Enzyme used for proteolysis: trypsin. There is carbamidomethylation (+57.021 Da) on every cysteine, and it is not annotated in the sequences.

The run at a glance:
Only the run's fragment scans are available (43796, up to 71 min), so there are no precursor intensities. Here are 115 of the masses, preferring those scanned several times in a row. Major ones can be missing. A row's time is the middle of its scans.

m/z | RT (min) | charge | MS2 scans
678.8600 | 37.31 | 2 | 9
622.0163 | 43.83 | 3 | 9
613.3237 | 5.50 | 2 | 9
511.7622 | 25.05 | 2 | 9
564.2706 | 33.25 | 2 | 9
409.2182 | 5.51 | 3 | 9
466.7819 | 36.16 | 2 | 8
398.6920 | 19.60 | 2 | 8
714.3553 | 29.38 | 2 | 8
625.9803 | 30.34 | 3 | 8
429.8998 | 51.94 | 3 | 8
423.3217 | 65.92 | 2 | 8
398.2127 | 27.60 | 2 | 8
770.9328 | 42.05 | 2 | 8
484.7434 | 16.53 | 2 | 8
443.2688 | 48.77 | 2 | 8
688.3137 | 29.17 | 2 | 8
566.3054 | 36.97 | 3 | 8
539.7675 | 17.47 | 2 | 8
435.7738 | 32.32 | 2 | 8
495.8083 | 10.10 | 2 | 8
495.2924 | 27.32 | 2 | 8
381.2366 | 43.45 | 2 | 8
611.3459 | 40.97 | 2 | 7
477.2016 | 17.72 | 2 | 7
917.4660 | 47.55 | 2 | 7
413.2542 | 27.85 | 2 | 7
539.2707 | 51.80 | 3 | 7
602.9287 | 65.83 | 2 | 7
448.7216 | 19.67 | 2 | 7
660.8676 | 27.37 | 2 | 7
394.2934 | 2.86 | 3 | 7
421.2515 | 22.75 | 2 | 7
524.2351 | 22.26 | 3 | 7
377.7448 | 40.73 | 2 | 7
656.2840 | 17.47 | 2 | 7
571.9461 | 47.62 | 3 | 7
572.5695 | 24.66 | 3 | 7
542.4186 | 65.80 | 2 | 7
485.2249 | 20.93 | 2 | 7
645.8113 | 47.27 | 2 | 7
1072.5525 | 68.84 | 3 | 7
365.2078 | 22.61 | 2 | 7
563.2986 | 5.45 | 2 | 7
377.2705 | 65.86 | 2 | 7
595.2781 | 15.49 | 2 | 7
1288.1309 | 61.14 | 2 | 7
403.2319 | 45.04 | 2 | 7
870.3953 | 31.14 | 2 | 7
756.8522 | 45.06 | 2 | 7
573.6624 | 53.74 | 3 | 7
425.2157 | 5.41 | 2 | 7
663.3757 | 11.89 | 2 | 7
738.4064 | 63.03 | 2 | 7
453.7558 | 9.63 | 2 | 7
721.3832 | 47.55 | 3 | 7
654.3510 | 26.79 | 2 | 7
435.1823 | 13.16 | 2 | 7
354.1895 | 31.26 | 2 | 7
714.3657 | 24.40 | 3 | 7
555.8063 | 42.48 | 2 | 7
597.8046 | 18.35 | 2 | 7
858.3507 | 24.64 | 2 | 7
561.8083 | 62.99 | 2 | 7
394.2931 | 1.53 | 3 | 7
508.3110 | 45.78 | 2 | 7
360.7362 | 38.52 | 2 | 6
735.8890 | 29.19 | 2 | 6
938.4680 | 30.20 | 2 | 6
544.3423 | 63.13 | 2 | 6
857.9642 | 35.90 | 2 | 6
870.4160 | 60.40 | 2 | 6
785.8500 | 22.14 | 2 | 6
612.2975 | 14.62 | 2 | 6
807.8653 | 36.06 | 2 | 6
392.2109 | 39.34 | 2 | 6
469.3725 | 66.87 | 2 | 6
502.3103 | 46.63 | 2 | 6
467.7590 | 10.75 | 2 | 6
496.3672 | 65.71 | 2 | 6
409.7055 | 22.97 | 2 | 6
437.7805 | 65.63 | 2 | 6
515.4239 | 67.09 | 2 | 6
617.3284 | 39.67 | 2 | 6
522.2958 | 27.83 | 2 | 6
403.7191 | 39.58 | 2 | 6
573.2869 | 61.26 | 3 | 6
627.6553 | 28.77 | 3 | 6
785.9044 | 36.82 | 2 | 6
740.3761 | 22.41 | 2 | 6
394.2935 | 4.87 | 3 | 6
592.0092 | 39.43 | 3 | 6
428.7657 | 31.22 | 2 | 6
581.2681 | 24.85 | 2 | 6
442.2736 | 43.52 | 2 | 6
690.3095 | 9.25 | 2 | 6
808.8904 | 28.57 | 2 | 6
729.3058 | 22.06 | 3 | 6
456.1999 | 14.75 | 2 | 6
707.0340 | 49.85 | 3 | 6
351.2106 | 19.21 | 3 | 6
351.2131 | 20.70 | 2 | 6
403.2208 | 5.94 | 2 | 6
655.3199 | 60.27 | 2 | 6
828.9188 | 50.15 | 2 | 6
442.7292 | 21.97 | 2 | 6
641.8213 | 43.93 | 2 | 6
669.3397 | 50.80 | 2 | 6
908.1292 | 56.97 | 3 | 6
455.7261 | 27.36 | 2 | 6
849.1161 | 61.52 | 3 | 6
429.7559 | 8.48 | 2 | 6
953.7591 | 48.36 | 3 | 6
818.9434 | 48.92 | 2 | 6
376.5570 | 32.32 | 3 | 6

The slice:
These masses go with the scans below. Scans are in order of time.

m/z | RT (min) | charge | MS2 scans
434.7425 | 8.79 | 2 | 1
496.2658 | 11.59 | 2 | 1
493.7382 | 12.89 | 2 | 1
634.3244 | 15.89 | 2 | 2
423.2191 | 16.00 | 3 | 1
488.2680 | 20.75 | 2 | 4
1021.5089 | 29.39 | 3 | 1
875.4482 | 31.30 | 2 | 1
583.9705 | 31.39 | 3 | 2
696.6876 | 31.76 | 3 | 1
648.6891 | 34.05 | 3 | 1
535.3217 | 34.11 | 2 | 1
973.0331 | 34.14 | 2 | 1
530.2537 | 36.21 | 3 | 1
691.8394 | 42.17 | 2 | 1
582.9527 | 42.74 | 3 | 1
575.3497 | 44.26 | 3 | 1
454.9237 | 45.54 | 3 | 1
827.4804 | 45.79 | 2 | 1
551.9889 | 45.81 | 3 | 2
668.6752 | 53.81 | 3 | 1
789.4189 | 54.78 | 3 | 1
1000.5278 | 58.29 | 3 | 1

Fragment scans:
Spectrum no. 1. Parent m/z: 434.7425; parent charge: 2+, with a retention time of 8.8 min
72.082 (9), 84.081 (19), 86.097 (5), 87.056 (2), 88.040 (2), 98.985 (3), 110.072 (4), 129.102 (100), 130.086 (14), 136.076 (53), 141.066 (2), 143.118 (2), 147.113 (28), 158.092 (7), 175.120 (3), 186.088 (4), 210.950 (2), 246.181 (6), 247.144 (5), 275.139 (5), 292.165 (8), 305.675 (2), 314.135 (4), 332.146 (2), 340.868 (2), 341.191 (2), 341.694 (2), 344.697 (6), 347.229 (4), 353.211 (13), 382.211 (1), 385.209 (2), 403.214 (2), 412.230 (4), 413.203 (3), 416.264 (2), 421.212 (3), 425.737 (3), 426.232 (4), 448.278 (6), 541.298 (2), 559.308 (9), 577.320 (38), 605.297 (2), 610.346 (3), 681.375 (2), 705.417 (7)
Assigned peaks: 147.11: y1 +K; 246.18: y2 +V; 347.23: y3 +T; 448.28: y4 +T; 577.32: y5 +E; 705.42: y6 +K; 353.21: y6^2; 292.17: b2 +YK; 421.21: b3 +E; 129.10: y1-H2O; 130.09: y1-NH3; 559.31: y5-H2O; 344.70: y6-NH3^2; 275.14: b2-NH3; 605.30: b5-H2O; 425.74: precursor-H2O^2; 426.23: precursor-NH3^2; 314.14: int(ETT-H2O); 332.15: int(ETT); 72.08: imm(V); 84.08: imm(K-NH3); 136.08: imm(Y)
What it could be:
1. YKETTVK | very high, 99%

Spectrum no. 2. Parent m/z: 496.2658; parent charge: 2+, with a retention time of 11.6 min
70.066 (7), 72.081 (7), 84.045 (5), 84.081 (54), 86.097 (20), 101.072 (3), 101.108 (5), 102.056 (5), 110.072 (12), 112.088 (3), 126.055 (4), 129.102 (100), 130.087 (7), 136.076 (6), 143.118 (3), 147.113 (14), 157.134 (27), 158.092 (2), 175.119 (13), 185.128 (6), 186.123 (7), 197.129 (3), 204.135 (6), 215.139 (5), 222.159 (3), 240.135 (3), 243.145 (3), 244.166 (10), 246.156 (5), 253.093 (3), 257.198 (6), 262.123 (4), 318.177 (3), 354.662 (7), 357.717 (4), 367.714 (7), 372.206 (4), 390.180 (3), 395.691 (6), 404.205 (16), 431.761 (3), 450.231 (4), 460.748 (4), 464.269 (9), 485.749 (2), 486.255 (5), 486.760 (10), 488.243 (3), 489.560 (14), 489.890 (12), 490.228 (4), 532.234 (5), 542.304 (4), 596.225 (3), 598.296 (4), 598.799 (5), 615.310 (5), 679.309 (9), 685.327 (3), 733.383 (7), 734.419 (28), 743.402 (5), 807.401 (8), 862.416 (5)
Assigned peaks: 147.11: y1 +K; 204.14: y2 +G; 318.18: y3 +N; 679.31: y6 +DM[+15.9949]V; 807.40: y7 +K; 404.21: y7^2; 460.75: y8^2 +L; 185.13: b2 +AL; 129.10: y1-H2O; 130.09: y1-NH3; 186.12: y2-H2O; 615.31: y6-CH4SO; 743.40: y7-CH4SO; 372.21: y7-CH4SO^2; 395.69: y7-NH3^2; 157.13: a2; 464.27: precursor-CH4SO^2; 72.08: imm(V); 84.08: imm(K-NH3); 86.10: imm(L/I); 101.11: imm(K)
What it could be:
1. ALKDM[+15.9949]VNGK | very high, 99%

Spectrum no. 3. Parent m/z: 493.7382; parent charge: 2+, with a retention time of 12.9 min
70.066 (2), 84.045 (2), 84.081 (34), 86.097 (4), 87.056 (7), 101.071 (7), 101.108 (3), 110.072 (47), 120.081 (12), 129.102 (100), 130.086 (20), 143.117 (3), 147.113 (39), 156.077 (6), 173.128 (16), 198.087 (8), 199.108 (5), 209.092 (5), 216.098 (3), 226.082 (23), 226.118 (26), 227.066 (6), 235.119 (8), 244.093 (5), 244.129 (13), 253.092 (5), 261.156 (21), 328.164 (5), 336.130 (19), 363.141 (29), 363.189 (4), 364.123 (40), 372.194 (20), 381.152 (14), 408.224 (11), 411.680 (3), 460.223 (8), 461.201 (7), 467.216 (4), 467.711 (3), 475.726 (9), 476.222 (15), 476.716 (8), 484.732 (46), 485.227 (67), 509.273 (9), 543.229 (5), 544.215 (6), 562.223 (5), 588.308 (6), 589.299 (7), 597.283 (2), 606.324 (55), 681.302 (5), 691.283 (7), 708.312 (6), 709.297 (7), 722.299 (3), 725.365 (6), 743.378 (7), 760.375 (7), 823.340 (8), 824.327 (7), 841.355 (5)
Assigned peaks: 147.11: y1 +K; 261.16: y2 +N; 408.22: y3 +F; 509.27: y4 +T; 606.32: y5 +P; 743.38: y6 +H; 372.19: y6^2; 244.09: b2 +QD; 381.15: b3 +H; 129.10: y1-H2O; 130.09: y1-NH3; 244.13: y2-NH3; 588.31: y5-H2O; 589.30: y5-NH3; 725.37: y6-H2O; 363.19: y6-H2O^2; 226.08: b2-H2O; 227.07: b2-NH3; 363.14: b3-H2O; 364.12: b3-NH3; 562.22: b5-NH3; 708.31: b6-H2O; 709.30: b6-NH3; 823.34: b7-NH3; 411.68: b7-H2O^2; 101.07: a1; 216.10: a2; 484.73: precursor-H2O^2; 485.23: precursor-NH3^2; 199.11: int(PT); 235.12: int(HP); 253.09: int(DH); 70.07: imm(P); 84.05: imm(Q-NH3); 84.08: imm(K-NH3); 87.06: imm(N); 101.11: imm(K); 110.07: imm(H); 120.08: imm(F)
What it could be:
1. QDHPTFNK | very high, 99%

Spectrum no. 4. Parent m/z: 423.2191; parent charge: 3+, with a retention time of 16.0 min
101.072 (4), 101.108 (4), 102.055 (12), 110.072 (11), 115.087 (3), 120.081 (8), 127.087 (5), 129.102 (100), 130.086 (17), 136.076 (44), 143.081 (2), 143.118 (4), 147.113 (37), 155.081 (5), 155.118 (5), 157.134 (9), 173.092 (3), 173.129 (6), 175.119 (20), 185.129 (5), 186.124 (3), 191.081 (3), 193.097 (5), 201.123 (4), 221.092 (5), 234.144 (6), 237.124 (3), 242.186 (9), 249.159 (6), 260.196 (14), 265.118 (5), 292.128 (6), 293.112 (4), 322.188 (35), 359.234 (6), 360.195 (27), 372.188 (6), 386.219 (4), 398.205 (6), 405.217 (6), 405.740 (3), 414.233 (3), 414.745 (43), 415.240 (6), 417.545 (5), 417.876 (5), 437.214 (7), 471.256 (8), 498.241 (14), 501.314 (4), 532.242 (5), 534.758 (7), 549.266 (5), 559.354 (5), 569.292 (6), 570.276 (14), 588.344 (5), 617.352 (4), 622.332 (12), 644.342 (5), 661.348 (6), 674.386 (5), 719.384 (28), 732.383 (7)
Assigned peaks: 175.12: y1 +R; 322.19: y2 +F; 437.21: y3 +D; 622.33: y5 +GK; 719.38: y6 +P; 360.20: y6^2; 534.76: y9^2 +GYE; 570.28: y10^2 +A; 549.27: b5; 120.08: b3-H2O^2; 532.24: b5-NH3; 101.11: a1; 417.55: precursor-NH3^3; 292.13: int(AGY); 398.21: int(PGKD); 102.06: imm(E); 136.08: imm(Y); 417.88: precursor-NH3^3 13C
What it could be:
1. KAGYEPGKDFR | very high, 99%

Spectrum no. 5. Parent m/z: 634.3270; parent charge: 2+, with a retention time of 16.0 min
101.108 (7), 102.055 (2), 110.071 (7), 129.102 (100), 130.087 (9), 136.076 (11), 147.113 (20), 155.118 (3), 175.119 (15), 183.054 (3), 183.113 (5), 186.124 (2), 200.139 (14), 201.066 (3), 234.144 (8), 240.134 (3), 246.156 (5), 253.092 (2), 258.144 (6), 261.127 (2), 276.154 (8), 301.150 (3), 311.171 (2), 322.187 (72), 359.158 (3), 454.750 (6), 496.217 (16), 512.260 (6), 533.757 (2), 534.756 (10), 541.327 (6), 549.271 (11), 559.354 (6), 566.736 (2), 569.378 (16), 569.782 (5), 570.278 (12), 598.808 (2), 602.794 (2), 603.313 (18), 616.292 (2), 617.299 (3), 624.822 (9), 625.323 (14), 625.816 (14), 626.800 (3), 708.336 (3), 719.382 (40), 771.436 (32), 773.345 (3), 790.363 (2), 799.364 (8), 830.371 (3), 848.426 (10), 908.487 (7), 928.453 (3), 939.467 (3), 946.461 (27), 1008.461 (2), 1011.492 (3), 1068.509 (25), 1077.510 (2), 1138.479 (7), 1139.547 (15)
Same neutral mass as scan 4, at another charge and at about the same time. The peaks in common include that scan's b5, y1, y2, y6, y9^2 and y10^2.
Assigned peaks: 175.12: y1 +R; 322.19: y2 +F; 719.38: y6; 848.43: y7 +E; 1011.49: y8 +Y; 1068.51: y9 +G; 534.76: y9^2; 1139.55: y10 +A; 570.28: y10^2; 200.14: b2 +KA; 549.27: b5 +GYE; 946.46: b9; 183.11: b2-NH3; 240.13: b3-NH3; 928.45: b9-H2O; 101.11: a1; 625.32: precursor-H2O^2; 625.82: precursor-NH3^2; 186.12: int(GK); 301.15: int(GKD); 102.06: imm(E); 136.08: imm(Y)
What it could be:
1. KAGYEPGKDFR | very high, 99%

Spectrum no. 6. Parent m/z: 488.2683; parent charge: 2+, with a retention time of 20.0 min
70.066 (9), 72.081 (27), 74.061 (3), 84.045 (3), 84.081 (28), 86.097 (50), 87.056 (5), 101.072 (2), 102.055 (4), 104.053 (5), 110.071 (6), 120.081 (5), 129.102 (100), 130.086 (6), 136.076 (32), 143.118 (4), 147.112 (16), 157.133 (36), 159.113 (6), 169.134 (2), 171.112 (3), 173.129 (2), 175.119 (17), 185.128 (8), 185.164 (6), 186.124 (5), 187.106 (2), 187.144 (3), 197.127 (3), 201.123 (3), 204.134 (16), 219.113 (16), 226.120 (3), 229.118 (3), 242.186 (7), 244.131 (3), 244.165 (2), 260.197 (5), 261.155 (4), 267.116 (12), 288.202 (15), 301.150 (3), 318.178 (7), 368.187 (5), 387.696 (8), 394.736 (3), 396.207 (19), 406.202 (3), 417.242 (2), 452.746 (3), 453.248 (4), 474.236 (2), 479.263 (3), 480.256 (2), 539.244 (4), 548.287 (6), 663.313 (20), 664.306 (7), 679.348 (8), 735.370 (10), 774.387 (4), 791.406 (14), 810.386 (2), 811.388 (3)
Relative to scan 2, this peptide measures about 16.00 Da lighter. Recurring here: that scan's b2, y1, y2 and y3. Shifted by that mass, divided by the ion's charge: that scan's y6 to 663.31, y7 to 791.41, y7^2 to 396.21, y8^2 to 452.75.
Assigned peaks: 147.11: y1 +K; 204.13: y2 +G; 318.18: y3 +N; 417.24: y4 +V; 548.29: y5 +M; 663.31: y6 +D; 791.41: y7 +K; 396.21: y7^2; 452.75: y8^2 +L; 185.13: b2 +AL; 129.10: y1-H2O; 130.09: y1-NH3; 186.12: y2-H2O; 187.11: y2-NH3; 301.15: y3-NH3; 774.39: y7-NH3; 387.70: y7-NH3^2; 157.13: a2; 479.26: precursor-H2O^2; 242.19: int(LK); 244.13: int(KD); 474.24: int(KDMV); 72.08: imm(V); 84.08: imm(K-NH3); 86.10: imm(L/I); 87.06: imm(N); 104.05: imm(M); 453.25: y8^2 13C
What it could be:
1. ALKDMVNGK | very high, 99%

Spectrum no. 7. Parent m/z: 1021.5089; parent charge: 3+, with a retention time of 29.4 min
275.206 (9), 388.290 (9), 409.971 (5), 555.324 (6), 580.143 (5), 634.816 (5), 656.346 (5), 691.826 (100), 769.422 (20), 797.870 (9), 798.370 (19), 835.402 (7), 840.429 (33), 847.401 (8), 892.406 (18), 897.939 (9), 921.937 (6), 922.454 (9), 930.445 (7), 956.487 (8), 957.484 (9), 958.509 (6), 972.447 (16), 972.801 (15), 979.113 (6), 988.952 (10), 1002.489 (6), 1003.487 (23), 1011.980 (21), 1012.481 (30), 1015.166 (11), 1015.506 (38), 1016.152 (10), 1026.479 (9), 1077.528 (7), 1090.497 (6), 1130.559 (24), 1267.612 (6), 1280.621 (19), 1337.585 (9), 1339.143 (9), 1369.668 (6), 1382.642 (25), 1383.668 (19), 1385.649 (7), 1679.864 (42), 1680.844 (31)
Assigned peaks: 275.21: y2 +KK; 388.29: y3 +I; 769.42: y6 +HED; 1679.86: y14; 840.43: y14^2; 1339.14: y23^2; 555.32: b5; 1002.49: b9; 1130.56: b10 +Q; 1267.61: b11 +H; 1382.64: b12 +D; 691.83: b12^2; 797.87: b14^2 +PD; 847.40: b15^2 +V; 897.94: b16^2 +T; 1026.48: b18^2 +QE; 1090.50: b19^2 +Q; 1337.59: b23^2; 957.48: y16-H2O^2; 1385.65: b24-NH3^2; 1015.17: precursor-H2O^3; 1015.51: precursor-NH3^3; 798.37: b14^2 13C; 1003.49: b9 13C
What it could be:
1. RIDAVVCSTQHDPDVTQEQIHEDIKK as its M+1 isotope | very high, 99%

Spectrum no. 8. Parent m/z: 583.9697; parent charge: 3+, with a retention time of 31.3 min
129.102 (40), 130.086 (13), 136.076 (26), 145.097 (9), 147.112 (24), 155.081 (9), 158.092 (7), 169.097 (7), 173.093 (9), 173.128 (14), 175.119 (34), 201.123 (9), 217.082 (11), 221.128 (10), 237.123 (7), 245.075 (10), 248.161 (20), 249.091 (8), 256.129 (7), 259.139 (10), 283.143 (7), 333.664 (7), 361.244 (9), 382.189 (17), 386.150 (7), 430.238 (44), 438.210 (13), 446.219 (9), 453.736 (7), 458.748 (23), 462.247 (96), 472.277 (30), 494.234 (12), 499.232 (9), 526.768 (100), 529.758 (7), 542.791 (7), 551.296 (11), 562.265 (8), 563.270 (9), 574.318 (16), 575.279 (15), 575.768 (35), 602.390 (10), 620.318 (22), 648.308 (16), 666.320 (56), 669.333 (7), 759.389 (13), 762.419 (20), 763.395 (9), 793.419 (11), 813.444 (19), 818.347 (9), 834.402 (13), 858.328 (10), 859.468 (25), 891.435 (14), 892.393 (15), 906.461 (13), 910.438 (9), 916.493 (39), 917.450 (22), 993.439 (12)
Assigned peaks: 147.11: y1 +K; 248.16: y2 +T; 361.24: y3 +I; 602.39: y5 +QI; 762.42: y6 +C; 859.47: y7 +P; 430.24: y7^2; 916.49: y8 +G; 458.75: y8^2; 542.79: y10^2 +PA; 173.09: b2 +AT; 438.21: b4 +HQ; 551.30: b5 +L; 666.32: b6 +D; 333.66: b6^2; 382.19: b7^2 +P; 834.40: b8 +A; 891.44: b9 +G; 446.22: b9^2; 129.10: y1-H2O; 130.09: y1-NH3; 155.08: b2-H2O; 648.31: b6-H2O; 145.10: a2; 386.15: int(PCQ); 494.23: int(HQLD); 499.23: int(PCQI)
What it could be:
1. ATHQLDPAGPCQIITK | very high, 99%

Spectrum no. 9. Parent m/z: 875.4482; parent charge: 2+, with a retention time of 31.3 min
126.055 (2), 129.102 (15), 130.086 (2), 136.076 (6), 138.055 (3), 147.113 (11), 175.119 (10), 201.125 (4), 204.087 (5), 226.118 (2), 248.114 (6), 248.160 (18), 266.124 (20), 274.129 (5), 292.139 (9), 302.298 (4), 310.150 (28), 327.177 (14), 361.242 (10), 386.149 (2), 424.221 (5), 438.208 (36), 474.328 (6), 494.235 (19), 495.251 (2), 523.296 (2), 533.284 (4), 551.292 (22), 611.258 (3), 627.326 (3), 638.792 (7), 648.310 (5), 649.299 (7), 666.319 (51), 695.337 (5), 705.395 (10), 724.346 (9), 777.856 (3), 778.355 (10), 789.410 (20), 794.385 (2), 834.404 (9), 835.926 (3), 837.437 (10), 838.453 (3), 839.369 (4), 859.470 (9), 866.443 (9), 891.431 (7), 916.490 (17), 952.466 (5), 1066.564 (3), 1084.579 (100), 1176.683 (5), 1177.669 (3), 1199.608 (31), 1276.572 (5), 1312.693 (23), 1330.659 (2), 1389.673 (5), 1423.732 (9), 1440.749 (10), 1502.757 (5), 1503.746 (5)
The same neutral mass as scan 8, at another charge and at about the same time. Shared peaks include scan 8's b6, b8, b9, y1, y2, y3, y7 and y8.
Assigned peaks: 147.11: y1 +K; 248.16: y2 +T; 361.24: y3 +I; 474.33: y4 +I; 859.47: y7 +PCQ; 916.49: y8 +G; 1084.58: y10 +PA; 1199.61: y11 +D; 1312.69: y12 +L; 1440.75: y13 +Q; 789.41: y14^2 +H; 310.15: b3 +ATH; 438.21: b4 +Q; 551.29: b5 +L; 666.32: b6 +D; 834.40: b8 +PA; 891.43: b9 +G; 1276.57: b12 +PCQ; 638.79: b12^2; 695.34: b13^2 +I; 129.10: y1-H2O; 130.09: y1-NH3; 1066.56: y10-H2O; 1423.73: y13-NH3; 292.14: b3-H2O; 533.28: b5-H2O; 648.31: b6-H2O; 649.30: b6-NH3; 523.30: a5; 866.44: precursor-H2O^2; 226.12: int(PAG); 266.12: int(HQ); 386.15: int(PCQ); 494.24: int(HQLD); 611.26: int(PAGPCQ)
What it could be:
1. ATHQLDPAGPCQIITK | very high, 99%

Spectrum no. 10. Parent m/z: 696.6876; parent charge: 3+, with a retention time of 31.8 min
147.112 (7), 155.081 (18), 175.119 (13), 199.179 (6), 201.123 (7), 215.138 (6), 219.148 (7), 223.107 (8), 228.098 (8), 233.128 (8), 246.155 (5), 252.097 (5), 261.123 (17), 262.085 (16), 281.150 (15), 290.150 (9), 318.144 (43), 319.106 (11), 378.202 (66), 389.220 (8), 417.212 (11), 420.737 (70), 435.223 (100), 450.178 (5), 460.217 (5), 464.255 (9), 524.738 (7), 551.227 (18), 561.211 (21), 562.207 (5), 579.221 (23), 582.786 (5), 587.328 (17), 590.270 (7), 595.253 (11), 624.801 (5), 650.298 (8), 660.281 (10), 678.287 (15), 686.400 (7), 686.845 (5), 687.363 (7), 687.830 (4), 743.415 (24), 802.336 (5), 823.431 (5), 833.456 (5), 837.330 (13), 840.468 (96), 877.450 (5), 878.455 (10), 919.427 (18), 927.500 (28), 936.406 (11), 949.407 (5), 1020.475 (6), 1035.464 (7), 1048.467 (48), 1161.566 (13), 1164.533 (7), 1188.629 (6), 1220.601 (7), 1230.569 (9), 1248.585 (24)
Assigned peaks: 175.12: y1 +R; 587.33: y5; 686.40: y6 +V; 743.42: y7 +G; 840.47: y8 +P; 420.74: y8^2; 927.50: y9 +S; 464.26: y9^2; 919.43: b8; 460.22: b8^2; 1048.47: b9 +E; 524.74: b9^2; 1248.59: b11 +LS; 624.80: b11^2; 1230.57: b11-H2O; 219.15: a2; 1020.48: a9; 155.08: int(PG); 201.12: int(LS)
What it could be:
1. VFTRENGDELSPGVNQAVR | high, 90%

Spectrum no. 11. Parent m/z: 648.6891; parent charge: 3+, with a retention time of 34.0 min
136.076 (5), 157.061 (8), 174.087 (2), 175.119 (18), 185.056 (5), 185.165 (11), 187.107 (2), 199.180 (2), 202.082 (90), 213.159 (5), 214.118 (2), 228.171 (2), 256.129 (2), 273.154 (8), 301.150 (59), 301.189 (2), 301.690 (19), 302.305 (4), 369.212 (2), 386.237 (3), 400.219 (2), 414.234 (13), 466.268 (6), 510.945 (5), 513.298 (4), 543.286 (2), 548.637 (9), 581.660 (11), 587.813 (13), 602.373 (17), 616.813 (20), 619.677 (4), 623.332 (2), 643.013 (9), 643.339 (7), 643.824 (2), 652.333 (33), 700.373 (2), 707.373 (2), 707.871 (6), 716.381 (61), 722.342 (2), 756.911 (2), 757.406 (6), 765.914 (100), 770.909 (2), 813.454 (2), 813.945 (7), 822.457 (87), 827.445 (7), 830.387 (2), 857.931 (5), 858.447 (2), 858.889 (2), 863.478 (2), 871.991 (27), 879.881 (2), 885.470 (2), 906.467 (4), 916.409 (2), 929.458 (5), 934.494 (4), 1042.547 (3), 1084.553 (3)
Assigned peaks: 175.12: y1 +R; 602.37: y5; 301.69: y5^2; 466.27: y8^2 +TLD; 587.81: y10^2 +NE; 652.33: y11^2 +E; 716.38: y12^2 +K; 765.91: y13^2 +V; 822.46: y14^2 +I; 548.64: y14^3; 871.99: y15^2 +V; 581.66: y15^3; 619.68: y16^3 +N; 202.08: b2 +SN; 301.15: b3 +V; 414.23: b4 +I; 513.30: b5 +V; 885.47: b16^2; 700.37: y6-NH3; 813.45: y7-NH3; 643.82: y11-NH3^2; 707.37: y12-H2O^2; 707.87: y12-NH3^2; 756.91: y13-H2O^2; 757.41: y13-NH3^2; 813.95: y14-NH3^2; 863.48: y15-NH3^2; 185.06: b2-NH3; 174.09: a2; 273.15: a3; 386.24: a4; 643.01: precursor-NH3^3; 185.17: int(VI-CO); 213.16: int(VI); 214.12: int(NV); 228.17: int(VK)
What it could be:
1. SNVIVKENETLDSALRR | very high, 99%

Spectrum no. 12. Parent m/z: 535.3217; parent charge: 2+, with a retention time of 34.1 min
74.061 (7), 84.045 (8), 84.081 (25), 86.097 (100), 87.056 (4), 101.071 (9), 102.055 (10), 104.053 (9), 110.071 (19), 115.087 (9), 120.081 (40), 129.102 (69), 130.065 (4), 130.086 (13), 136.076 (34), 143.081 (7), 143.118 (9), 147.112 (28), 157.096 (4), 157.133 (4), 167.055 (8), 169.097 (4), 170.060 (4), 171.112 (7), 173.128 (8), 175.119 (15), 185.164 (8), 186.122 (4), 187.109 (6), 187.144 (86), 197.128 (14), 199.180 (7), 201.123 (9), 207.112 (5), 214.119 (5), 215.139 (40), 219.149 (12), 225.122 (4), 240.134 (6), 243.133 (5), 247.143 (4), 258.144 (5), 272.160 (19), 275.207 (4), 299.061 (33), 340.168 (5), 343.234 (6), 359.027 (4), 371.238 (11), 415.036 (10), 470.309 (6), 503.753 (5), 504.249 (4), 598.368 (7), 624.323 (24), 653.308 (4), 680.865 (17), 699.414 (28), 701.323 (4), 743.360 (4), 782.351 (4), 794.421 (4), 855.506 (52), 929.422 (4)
Assigned peaks: 175.12: y1 +R; 371.24: y3 +PV; 470.31: y4 +V; 598.37: y5 +Q; 855.51: y8 +GVT; 215.14: b2 +TL; 272.16: b3 +G; 197.13: b2-H2O; 74.06: a1; 187.14: a2; 129.10: int(GV-CO); 143.12: int(LG-CO); 157.10: int(GV); 171.11: int(LG); 173.13: int(VT-CO); 201.12: int(VT); 240.13: int(GVT-H2O); 258.14: int(GVT); 84.05: imm(Q-NH3); 86.10: imm(L/I); 101.07: imm(Q)
What it could be:
1. TLGVTQVPVR | very high, 99%

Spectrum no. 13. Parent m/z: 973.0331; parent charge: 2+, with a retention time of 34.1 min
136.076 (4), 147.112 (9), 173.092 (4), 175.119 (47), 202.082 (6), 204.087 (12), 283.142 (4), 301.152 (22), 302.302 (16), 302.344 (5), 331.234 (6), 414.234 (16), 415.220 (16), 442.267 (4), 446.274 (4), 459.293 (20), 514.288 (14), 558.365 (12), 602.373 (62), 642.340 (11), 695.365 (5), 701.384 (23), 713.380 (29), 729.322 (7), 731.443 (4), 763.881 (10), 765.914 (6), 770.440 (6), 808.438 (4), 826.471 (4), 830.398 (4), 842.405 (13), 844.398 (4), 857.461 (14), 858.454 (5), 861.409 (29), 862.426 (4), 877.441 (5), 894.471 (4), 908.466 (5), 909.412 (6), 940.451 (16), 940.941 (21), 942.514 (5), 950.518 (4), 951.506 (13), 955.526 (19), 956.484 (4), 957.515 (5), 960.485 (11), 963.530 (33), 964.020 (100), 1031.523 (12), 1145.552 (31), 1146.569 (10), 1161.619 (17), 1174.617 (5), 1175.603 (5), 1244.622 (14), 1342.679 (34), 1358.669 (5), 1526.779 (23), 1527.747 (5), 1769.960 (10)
Assigned peaks: 175.12: y1 +R; 602.37: y5; 1174.62: y10; 765.91: y13^2 +VKE; 202.08: b2 +SN; 301.15: b3 +V; 414.23: b4 +I; 770.44: b7 +VKE; 1342.68: b12; 283.14: b3-H2O; 963.53: precursor-H2O^2; 964.02: precursor-NH3^2
What it could be:
1. SNVIVKENETLDSALRR as its M+1 isotope | moderate, 80%

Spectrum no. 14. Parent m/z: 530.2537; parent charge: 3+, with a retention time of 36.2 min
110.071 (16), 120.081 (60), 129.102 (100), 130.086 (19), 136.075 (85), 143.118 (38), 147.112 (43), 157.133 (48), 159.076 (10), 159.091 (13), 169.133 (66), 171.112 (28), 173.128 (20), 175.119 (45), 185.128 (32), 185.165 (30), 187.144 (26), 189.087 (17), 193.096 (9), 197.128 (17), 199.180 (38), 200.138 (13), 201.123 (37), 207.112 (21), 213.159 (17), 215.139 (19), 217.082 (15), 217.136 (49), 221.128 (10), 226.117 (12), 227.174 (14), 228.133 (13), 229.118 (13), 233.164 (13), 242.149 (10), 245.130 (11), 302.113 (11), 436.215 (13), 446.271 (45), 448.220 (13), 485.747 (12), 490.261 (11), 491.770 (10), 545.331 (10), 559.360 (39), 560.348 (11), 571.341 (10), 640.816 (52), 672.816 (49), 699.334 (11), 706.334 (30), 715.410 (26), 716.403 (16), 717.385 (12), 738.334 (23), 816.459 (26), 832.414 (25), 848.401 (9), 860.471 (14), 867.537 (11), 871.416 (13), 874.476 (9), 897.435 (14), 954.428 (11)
Assigned peaks: 147.11: y1 +K; 448.22: y4 +GPM[+15.9949]; 672.82: y11^2; 738.33: y12^2 +M; 245.13: b2 +LM; 129.10: y1-H2O; 130.09: y1-NH3; 640.82: y11-CH4SO^2; 706.33: y12-CH4SO^2; 217.14: a2; 302.11: int(GPM[+15.9949]); 120.08: imm(F); 136.08: imm(Y)
What it could be:
1. LMFDRSEVYGPM[+15.9949]K | very low, 35%

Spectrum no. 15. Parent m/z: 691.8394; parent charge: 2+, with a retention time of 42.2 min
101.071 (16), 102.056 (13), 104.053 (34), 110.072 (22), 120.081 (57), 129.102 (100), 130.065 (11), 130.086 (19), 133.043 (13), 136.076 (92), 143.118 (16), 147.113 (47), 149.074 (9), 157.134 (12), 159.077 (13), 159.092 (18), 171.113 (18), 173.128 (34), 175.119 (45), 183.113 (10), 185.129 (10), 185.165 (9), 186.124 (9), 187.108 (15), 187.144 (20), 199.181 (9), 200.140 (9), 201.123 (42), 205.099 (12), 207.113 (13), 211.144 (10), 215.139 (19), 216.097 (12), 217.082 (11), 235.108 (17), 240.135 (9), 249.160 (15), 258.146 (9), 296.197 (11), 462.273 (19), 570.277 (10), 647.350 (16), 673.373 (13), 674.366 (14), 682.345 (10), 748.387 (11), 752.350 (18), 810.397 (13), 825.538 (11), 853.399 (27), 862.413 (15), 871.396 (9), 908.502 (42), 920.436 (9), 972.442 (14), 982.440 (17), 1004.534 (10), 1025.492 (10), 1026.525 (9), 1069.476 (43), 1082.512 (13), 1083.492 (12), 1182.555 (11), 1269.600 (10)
Assigned peaks: 175.12: y1 +R; 752.35: y6; 853.40: y7 +T; 982.44: y8 +E; 1069.48: y9 +S; 1182.56: y10 +I; 1269.60: y11 +S; 201.12: b2 +IS; 183.11: b2-H2O; 296.20: b3-H2O; 173.13: a2; 101.07: imm(Q); 102.06: imm(E); 104.05: imm(M); 120.08: imm(F)
What it could be:
1. ISISETGNQMFR | very high, 99%

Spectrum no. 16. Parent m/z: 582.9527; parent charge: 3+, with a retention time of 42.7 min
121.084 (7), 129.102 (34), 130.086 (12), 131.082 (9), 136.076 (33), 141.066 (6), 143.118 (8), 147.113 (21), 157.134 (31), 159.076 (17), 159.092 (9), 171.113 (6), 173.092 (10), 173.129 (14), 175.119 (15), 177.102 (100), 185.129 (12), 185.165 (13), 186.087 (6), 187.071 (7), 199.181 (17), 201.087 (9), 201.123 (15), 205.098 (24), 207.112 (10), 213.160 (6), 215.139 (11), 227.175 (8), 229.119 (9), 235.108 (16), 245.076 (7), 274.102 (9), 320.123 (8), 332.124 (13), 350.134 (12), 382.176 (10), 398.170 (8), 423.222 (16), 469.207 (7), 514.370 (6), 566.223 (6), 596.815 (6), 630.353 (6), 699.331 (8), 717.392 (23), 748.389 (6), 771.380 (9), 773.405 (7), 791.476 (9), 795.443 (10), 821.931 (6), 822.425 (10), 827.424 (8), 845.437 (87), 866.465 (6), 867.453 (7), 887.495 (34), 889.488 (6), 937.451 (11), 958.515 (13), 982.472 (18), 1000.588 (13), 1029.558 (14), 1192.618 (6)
Assigned peaks: no ion series assigned
What it could be: none found

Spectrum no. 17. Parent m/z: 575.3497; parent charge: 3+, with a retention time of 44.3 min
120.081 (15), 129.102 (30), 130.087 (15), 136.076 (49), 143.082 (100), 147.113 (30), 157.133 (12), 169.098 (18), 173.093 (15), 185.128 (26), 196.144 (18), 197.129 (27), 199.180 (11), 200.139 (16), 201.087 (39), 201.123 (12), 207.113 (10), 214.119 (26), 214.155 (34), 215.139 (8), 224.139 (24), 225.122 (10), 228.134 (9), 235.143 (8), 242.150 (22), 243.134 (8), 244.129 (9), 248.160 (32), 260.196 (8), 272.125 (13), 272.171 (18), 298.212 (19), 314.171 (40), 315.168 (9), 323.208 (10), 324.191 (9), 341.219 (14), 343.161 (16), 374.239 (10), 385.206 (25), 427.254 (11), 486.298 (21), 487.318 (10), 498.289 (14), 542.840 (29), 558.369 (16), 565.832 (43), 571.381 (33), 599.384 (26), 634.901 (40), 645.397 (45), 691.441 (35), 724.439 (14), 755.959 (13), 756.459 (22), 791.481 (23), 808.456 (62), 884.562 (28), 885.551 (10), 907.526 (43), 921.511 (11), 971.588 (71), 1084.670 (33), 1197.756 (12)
Assigned peaks: 147.11: y1 +K; 248.16: y2 +T; 571.38: y5 +PLI; 884.56: y8 +GQK; 971.59: y9 +S; 486.30: y9^2; 1084.67: y10 +I; 542.84: y10^2; 1197.76: y11 +L; 599.38: y11^2; 634.90: y12^2 +A; 691.44: y13^2 +L; 755.96: y14^2 +E; 791.48: y15^2 +A; 143.08: b2 +AA; 214.12: b3 +A; 343.16: b4 +E; 129.10: y1-H2O; 130.09: y1-NH3; 315.17: a4; 272.13: int(AAE); 298.21: int(LAL); 314.17: int(AEL); 385.21: int(AAEL); 427.25: int(ELAL); 756.46: y14^2 13C
What it could be:
1. AAAELALISGQKPLITK | very high, 99%

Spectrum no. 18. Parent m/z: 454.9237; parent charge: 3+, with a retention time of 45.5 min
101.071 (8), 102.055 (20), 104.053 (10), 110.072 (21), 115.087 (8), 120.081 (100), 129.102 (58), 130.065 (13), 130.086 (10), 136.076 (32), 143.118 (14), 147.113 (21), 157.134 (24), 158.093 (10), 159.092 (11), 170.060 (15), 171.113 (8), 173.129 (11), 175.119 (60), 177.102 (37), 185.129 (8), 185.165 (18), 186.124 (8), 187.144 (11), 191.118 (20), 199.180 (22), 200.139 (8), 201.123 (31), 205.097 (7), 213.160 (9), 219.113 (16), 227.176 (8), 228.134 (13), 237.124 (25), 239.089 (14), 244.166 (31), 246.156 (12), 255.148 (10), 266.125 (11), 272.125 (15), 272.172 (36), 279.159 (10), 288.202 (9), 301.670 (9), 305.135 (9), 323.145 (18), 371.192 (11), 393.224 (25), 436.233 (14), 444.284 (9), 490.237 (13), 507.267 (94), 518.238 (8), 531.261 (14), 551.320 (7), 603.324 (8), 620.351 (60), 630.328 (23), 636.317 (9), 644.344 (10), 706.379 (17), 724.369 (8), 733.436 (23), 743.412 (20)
Assigned peaks: 175.12: y1 +R; 246.16: y2 +A; 393.22: y3 +F; 507.27: y4 +N; 620.35: y5 +L; 733.44: y6 +L; 531.26: b5; 630.33: b6 +V; 743.41: b7 +L; 158.09: y1-NH3; 490.24: y4-NH3; 603.32: y5-NH3; 272.13: int(DGV); 371.19: int(DGVV); 104.05: imm(M); 120.08: imm(F)
What it could be:
1. MKDGVVLLNFAR | high, 85%
2. MKDGVVILNFAR | very low, 10%

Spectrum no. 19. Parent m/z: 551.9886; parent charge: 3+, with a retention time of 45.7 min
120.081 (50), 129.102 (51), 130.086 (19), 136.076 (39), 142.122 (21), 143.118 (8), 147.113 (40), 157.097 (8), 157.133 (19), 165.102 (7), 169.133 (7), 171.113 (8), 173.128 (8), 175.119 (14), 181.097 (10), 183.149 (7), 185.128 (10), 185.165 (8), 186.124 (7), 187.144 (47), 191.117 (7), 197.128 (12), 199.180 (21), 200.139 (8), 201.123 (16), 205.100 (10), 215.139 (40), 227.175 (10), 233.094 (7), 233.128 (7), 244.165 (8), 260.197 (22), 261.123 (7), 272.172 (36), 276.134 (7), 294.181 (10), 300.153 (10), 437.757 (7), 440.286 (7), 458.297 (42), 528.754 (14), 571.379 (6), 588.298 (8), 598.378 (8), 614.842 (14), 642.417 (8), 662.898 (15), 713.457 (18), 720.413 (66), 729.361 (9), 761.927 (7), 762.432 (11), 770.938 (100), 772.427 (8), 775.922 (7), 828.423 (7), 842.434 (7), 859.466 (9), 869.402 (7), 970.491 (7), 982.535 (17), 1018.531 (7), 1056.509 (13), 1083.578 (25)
Assigned peaks: 147.11: y1 +K; 260.20: y2 +I; 458.30: y4 +PT; 571.38: y5 +L; 642.42: y6 +A; 713.46: y7 +A; 598.38: y11^2; 662.90: y12^2 +E; 720.41: y13^2 +D; 770.94: y14^2 +T; 215.14: b2 +IT; 842.43: b7; 1083.58: b10 +VAA; 129.10: y1-H2O; 130.09: y1-NH3; 440.29: y4-H2O; 761.93: y14-H2O^2; 762.43: y14-NH3^2; 197.13: b2-H2O; 187.14: a2; 143.12: int(VA-CO); 157.13: int(AL-CO); 171.11: int(VA); 185.13: int(AL)
What it could be:
1. ITDENRLVAALPTIK | very high, 99%

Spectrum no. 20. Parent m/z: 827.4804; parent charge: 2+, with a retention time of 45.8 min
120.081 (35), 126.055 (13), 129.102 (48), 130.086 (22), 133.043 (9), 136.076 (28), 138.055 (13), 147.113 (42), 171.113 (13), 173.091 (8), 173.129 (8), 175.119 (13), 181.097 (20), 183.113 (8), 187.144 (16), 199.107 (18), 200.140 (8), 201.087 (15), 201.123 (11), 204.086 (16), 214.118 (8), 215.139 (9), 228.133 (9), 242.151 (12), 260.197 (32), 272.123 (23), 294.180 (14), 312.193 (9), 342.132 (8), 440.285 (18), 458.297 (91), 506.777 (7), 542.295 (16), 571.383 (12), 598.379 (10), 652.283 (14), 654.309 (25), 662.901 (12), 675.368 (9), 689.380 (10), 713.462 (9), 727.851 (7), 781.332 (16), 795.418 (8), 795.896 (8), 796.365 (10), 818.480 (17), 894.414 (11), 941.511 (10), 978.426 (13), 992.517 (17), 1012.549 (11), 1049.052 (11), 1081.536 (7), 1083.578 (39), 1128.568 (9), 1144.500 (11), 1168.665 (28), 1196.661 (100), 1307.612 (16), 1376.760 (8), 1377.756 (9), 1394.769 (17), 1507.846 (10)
The same neutral mass as scan 19, in a different charge state and at about the same time. The peaks in common include scan 19's b10, y1, y2, y4, y5, y7, y11^2 and y12^2.
Assigned peaks: 147.11: y1 +K; 260.20: y2 +I; 458.30: y4 +PT; 571.38: y5 +L; 713.46: y7 +AA; 598.38: y11^2; 662.90: y12^2 +E; 215.14: b2 +IT; 941.51: b8; 1012.55: b9 +A; 506.78: b9^2; 1083.58: b10 +A; 542.30: b10^2; 1196.66: b11 +L; 1394.77: b13 +PT; 1507.85: b14 +I; 129.10: y1-H2O; 130.09: y1-NH3; 440.29: y4-H2O; 1376.76: b13-H2O; 1377.76: b13-NH3; 689.38: b13-NH3^2; 187.14: a2; 1168.67: a11; 818.48: precursor-H2O^2; 171.11: int(VA); 181.10: int(PT-H2O); 199.11: int(PT); 242.15: int(VAA); 294.18: int(LPT-H2O); 312.19: int(LPT)
What it could be:
1. ITDENRLVAALPTIK | very high, 99%

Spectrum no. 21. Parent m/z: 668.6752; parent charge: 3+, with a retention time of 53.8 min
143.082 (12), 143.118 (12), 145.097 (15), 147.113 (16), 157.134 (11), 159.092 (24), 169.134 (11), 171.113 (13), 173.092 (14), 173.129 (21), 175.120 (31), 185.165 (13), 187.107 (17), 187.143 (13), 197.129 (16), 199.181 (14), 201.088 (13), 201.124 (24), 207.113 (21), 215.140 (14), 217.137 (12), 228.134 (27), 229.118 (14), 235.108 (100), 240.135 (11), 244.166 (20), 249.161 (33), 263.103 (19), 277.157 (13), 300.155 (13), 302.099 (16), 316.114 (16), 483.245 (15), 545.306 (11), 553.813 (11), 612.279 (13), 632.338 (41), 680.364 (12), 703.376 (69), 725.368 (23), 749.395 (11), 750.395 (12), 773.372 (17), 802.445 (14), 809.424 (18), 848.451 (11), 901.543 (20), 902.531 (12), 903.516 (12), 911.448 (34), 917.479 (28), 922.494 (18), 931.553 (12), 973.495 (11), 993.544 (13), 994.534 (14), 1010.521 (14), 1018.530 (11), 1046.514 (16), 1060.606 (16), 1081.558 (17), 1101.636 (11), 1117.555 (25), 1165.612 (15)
Assigned peaks: no ion series assigned
What it could be: no confident match

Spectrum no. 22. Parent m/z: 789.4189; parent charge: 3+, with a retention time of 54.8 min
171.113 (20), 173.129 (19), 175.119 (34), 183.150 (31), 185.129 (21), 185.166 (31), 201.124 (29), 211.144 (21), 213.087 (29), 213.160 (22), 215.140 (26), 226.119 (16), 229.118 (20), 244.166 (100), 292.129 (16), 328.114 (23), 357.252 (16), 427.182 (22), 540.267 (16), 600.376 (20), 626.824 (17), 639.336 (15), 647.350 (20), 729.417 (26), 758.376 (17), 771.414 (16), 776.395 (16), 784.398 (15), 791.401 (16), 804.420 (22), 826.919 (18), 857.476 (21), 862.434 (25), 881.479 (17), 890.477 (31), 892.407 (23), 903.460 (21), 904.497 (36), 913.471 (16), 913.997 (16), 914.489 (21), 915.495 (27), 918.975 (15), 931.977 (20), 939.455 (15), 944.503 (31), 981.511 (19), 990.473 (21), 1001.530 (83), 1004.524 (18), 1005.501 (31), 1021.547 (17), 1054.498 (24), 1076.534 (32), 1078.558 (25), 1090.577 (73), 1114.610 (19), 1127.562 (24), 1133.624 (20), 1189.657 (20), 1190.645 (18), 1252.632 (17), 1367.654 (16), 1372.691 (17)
Assigned peaks: 244.17: y2 +PK; 357.25: y3 +L; 600.38: y6 +TAA; 729.42: y7 +E; 857.48: y8 +Q; 944.50: y9 +S; 1001.53: y10 +G; 1114.61: y11 +L; 1372.69: y13 +EE; 914.00: y17^2; 1078.56: y20^2 +DDV; 211.14: b2 +LP; 540.27: b5 +DDV; 639.34: b6 +V; 881.48: b8 +NK; 1252.63: b11 +LEE; 626.82: b11^2; 1005.50: b19^2; 183.15: a2; 328.11: int(PDD); 427.18: int(PDDV)
What it could be:
1. LPDDVVNKLEELGSQETAALPK | very high, 99%

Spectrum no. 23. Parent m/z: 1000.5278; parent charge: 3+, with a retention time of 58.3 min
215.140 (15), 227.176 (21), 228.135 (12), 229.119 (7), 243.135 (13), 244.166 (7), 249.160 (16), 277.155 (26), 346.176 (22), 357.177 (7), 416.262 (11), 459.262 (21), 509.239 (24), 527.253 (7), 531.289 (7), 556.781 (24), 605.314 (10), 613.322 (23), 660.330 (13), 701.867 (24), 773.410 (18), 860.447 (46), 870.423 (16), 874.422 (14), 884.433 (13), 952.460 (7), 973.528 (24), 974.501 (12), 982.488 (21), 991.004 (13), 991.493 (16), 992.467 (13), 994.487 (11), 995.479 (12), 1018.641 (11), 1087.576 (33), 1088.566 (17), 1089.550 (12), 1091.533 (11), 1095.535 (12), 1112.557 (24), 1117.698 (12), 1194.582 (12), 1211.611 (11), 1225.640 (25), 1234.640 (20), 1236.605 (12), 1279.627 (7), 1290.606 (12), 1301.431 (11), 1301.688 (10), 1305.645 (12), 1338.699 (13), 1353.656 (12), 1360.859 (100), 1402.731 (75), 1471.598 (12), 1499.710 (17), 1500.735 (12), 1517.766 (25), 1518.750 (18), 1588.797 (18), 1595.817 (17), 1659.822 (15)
Assigned peaks: 416.26: y3 +LQR; 531.29: y4 +D; 660.33: y5 +E; 773.41: y6 +L; 860.45: y7 +S; 973.53: y8 +L; 1087.58: y9 +N; 1234.64: y10 +F; 1402.73: y12 +PA; 701.87: y12^2; 1517.77: y13 +D; 1588.80: y14 +A; 1659.82: y15 +A; 229.12: b2 +VE; 870.42: b8; 1112.56: b10 +LE; 556.78: b10^2; 1225.64: b11 +L; 613.32: b11^2; 1595.82: b15; 1500.74: y13-NH3; 1095.54: b10-NH3; 215.14: int(LE-CO); 227.18: int(LL); 228.14: int(NL); 243.14: int(LE); 357.18: int(DLQ)
What it could be:
1. VEGKDNNLLELIAADPAFNLSLEDLQR as its M+2 isotope | very high, 99%

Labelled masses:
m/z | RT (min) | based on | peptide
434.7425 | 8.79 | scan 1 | YKETTVK
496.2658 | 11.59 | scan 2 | ALKDM[+15.9949]VNGK
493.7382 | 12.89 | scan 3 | QDHPTFNK
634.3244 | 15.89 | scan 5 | KAGYEPGKDFR
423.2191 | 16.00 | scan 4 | KAGYEPGKDFR
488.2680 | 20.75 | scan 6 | ALKDMVNGK
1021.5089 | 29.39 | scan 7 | RIDAVVCSTQHDPDVTQEQIHEDIKK as its M+1 isotope
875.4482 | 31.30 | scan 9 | ATHQLDPAGPCQIITK
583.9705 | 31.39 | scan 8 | ATHQLDPAGPCQIITK
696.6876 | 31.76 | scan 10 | VFTRENGDELSPGVNQAVR
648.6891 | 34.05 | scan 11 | SNVIVKENETLDSALRR
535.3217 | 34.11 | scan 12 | TLGVTQVPVR
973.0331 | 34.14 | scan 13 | SNVIVKENETLDSALRR as its M+1 isotope (uncertain)
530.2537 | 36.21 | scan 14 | LMFDRSEVYGPM[+15.9949]K (only a guess)
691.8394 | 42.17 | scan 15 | ISISETGNQMFR
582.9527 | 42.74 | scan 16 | unlabelled
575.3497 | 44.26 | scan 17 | AAAELALISGQKPLITK
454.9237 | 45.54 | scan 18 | MKDGVVLLNFAR
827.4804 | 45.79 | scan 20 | ITDENRLVAALPTIK
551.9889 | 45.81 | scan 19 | ITDENRLVAALPTIK
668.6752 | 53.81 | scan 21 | unlabelled
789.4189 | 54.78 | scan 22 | LPDDVVNKLEELGSQETAALPK
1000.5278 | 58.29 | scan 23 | VEGKDNNLLELIAADPAFNLSLEDLQR as its M+2 isotope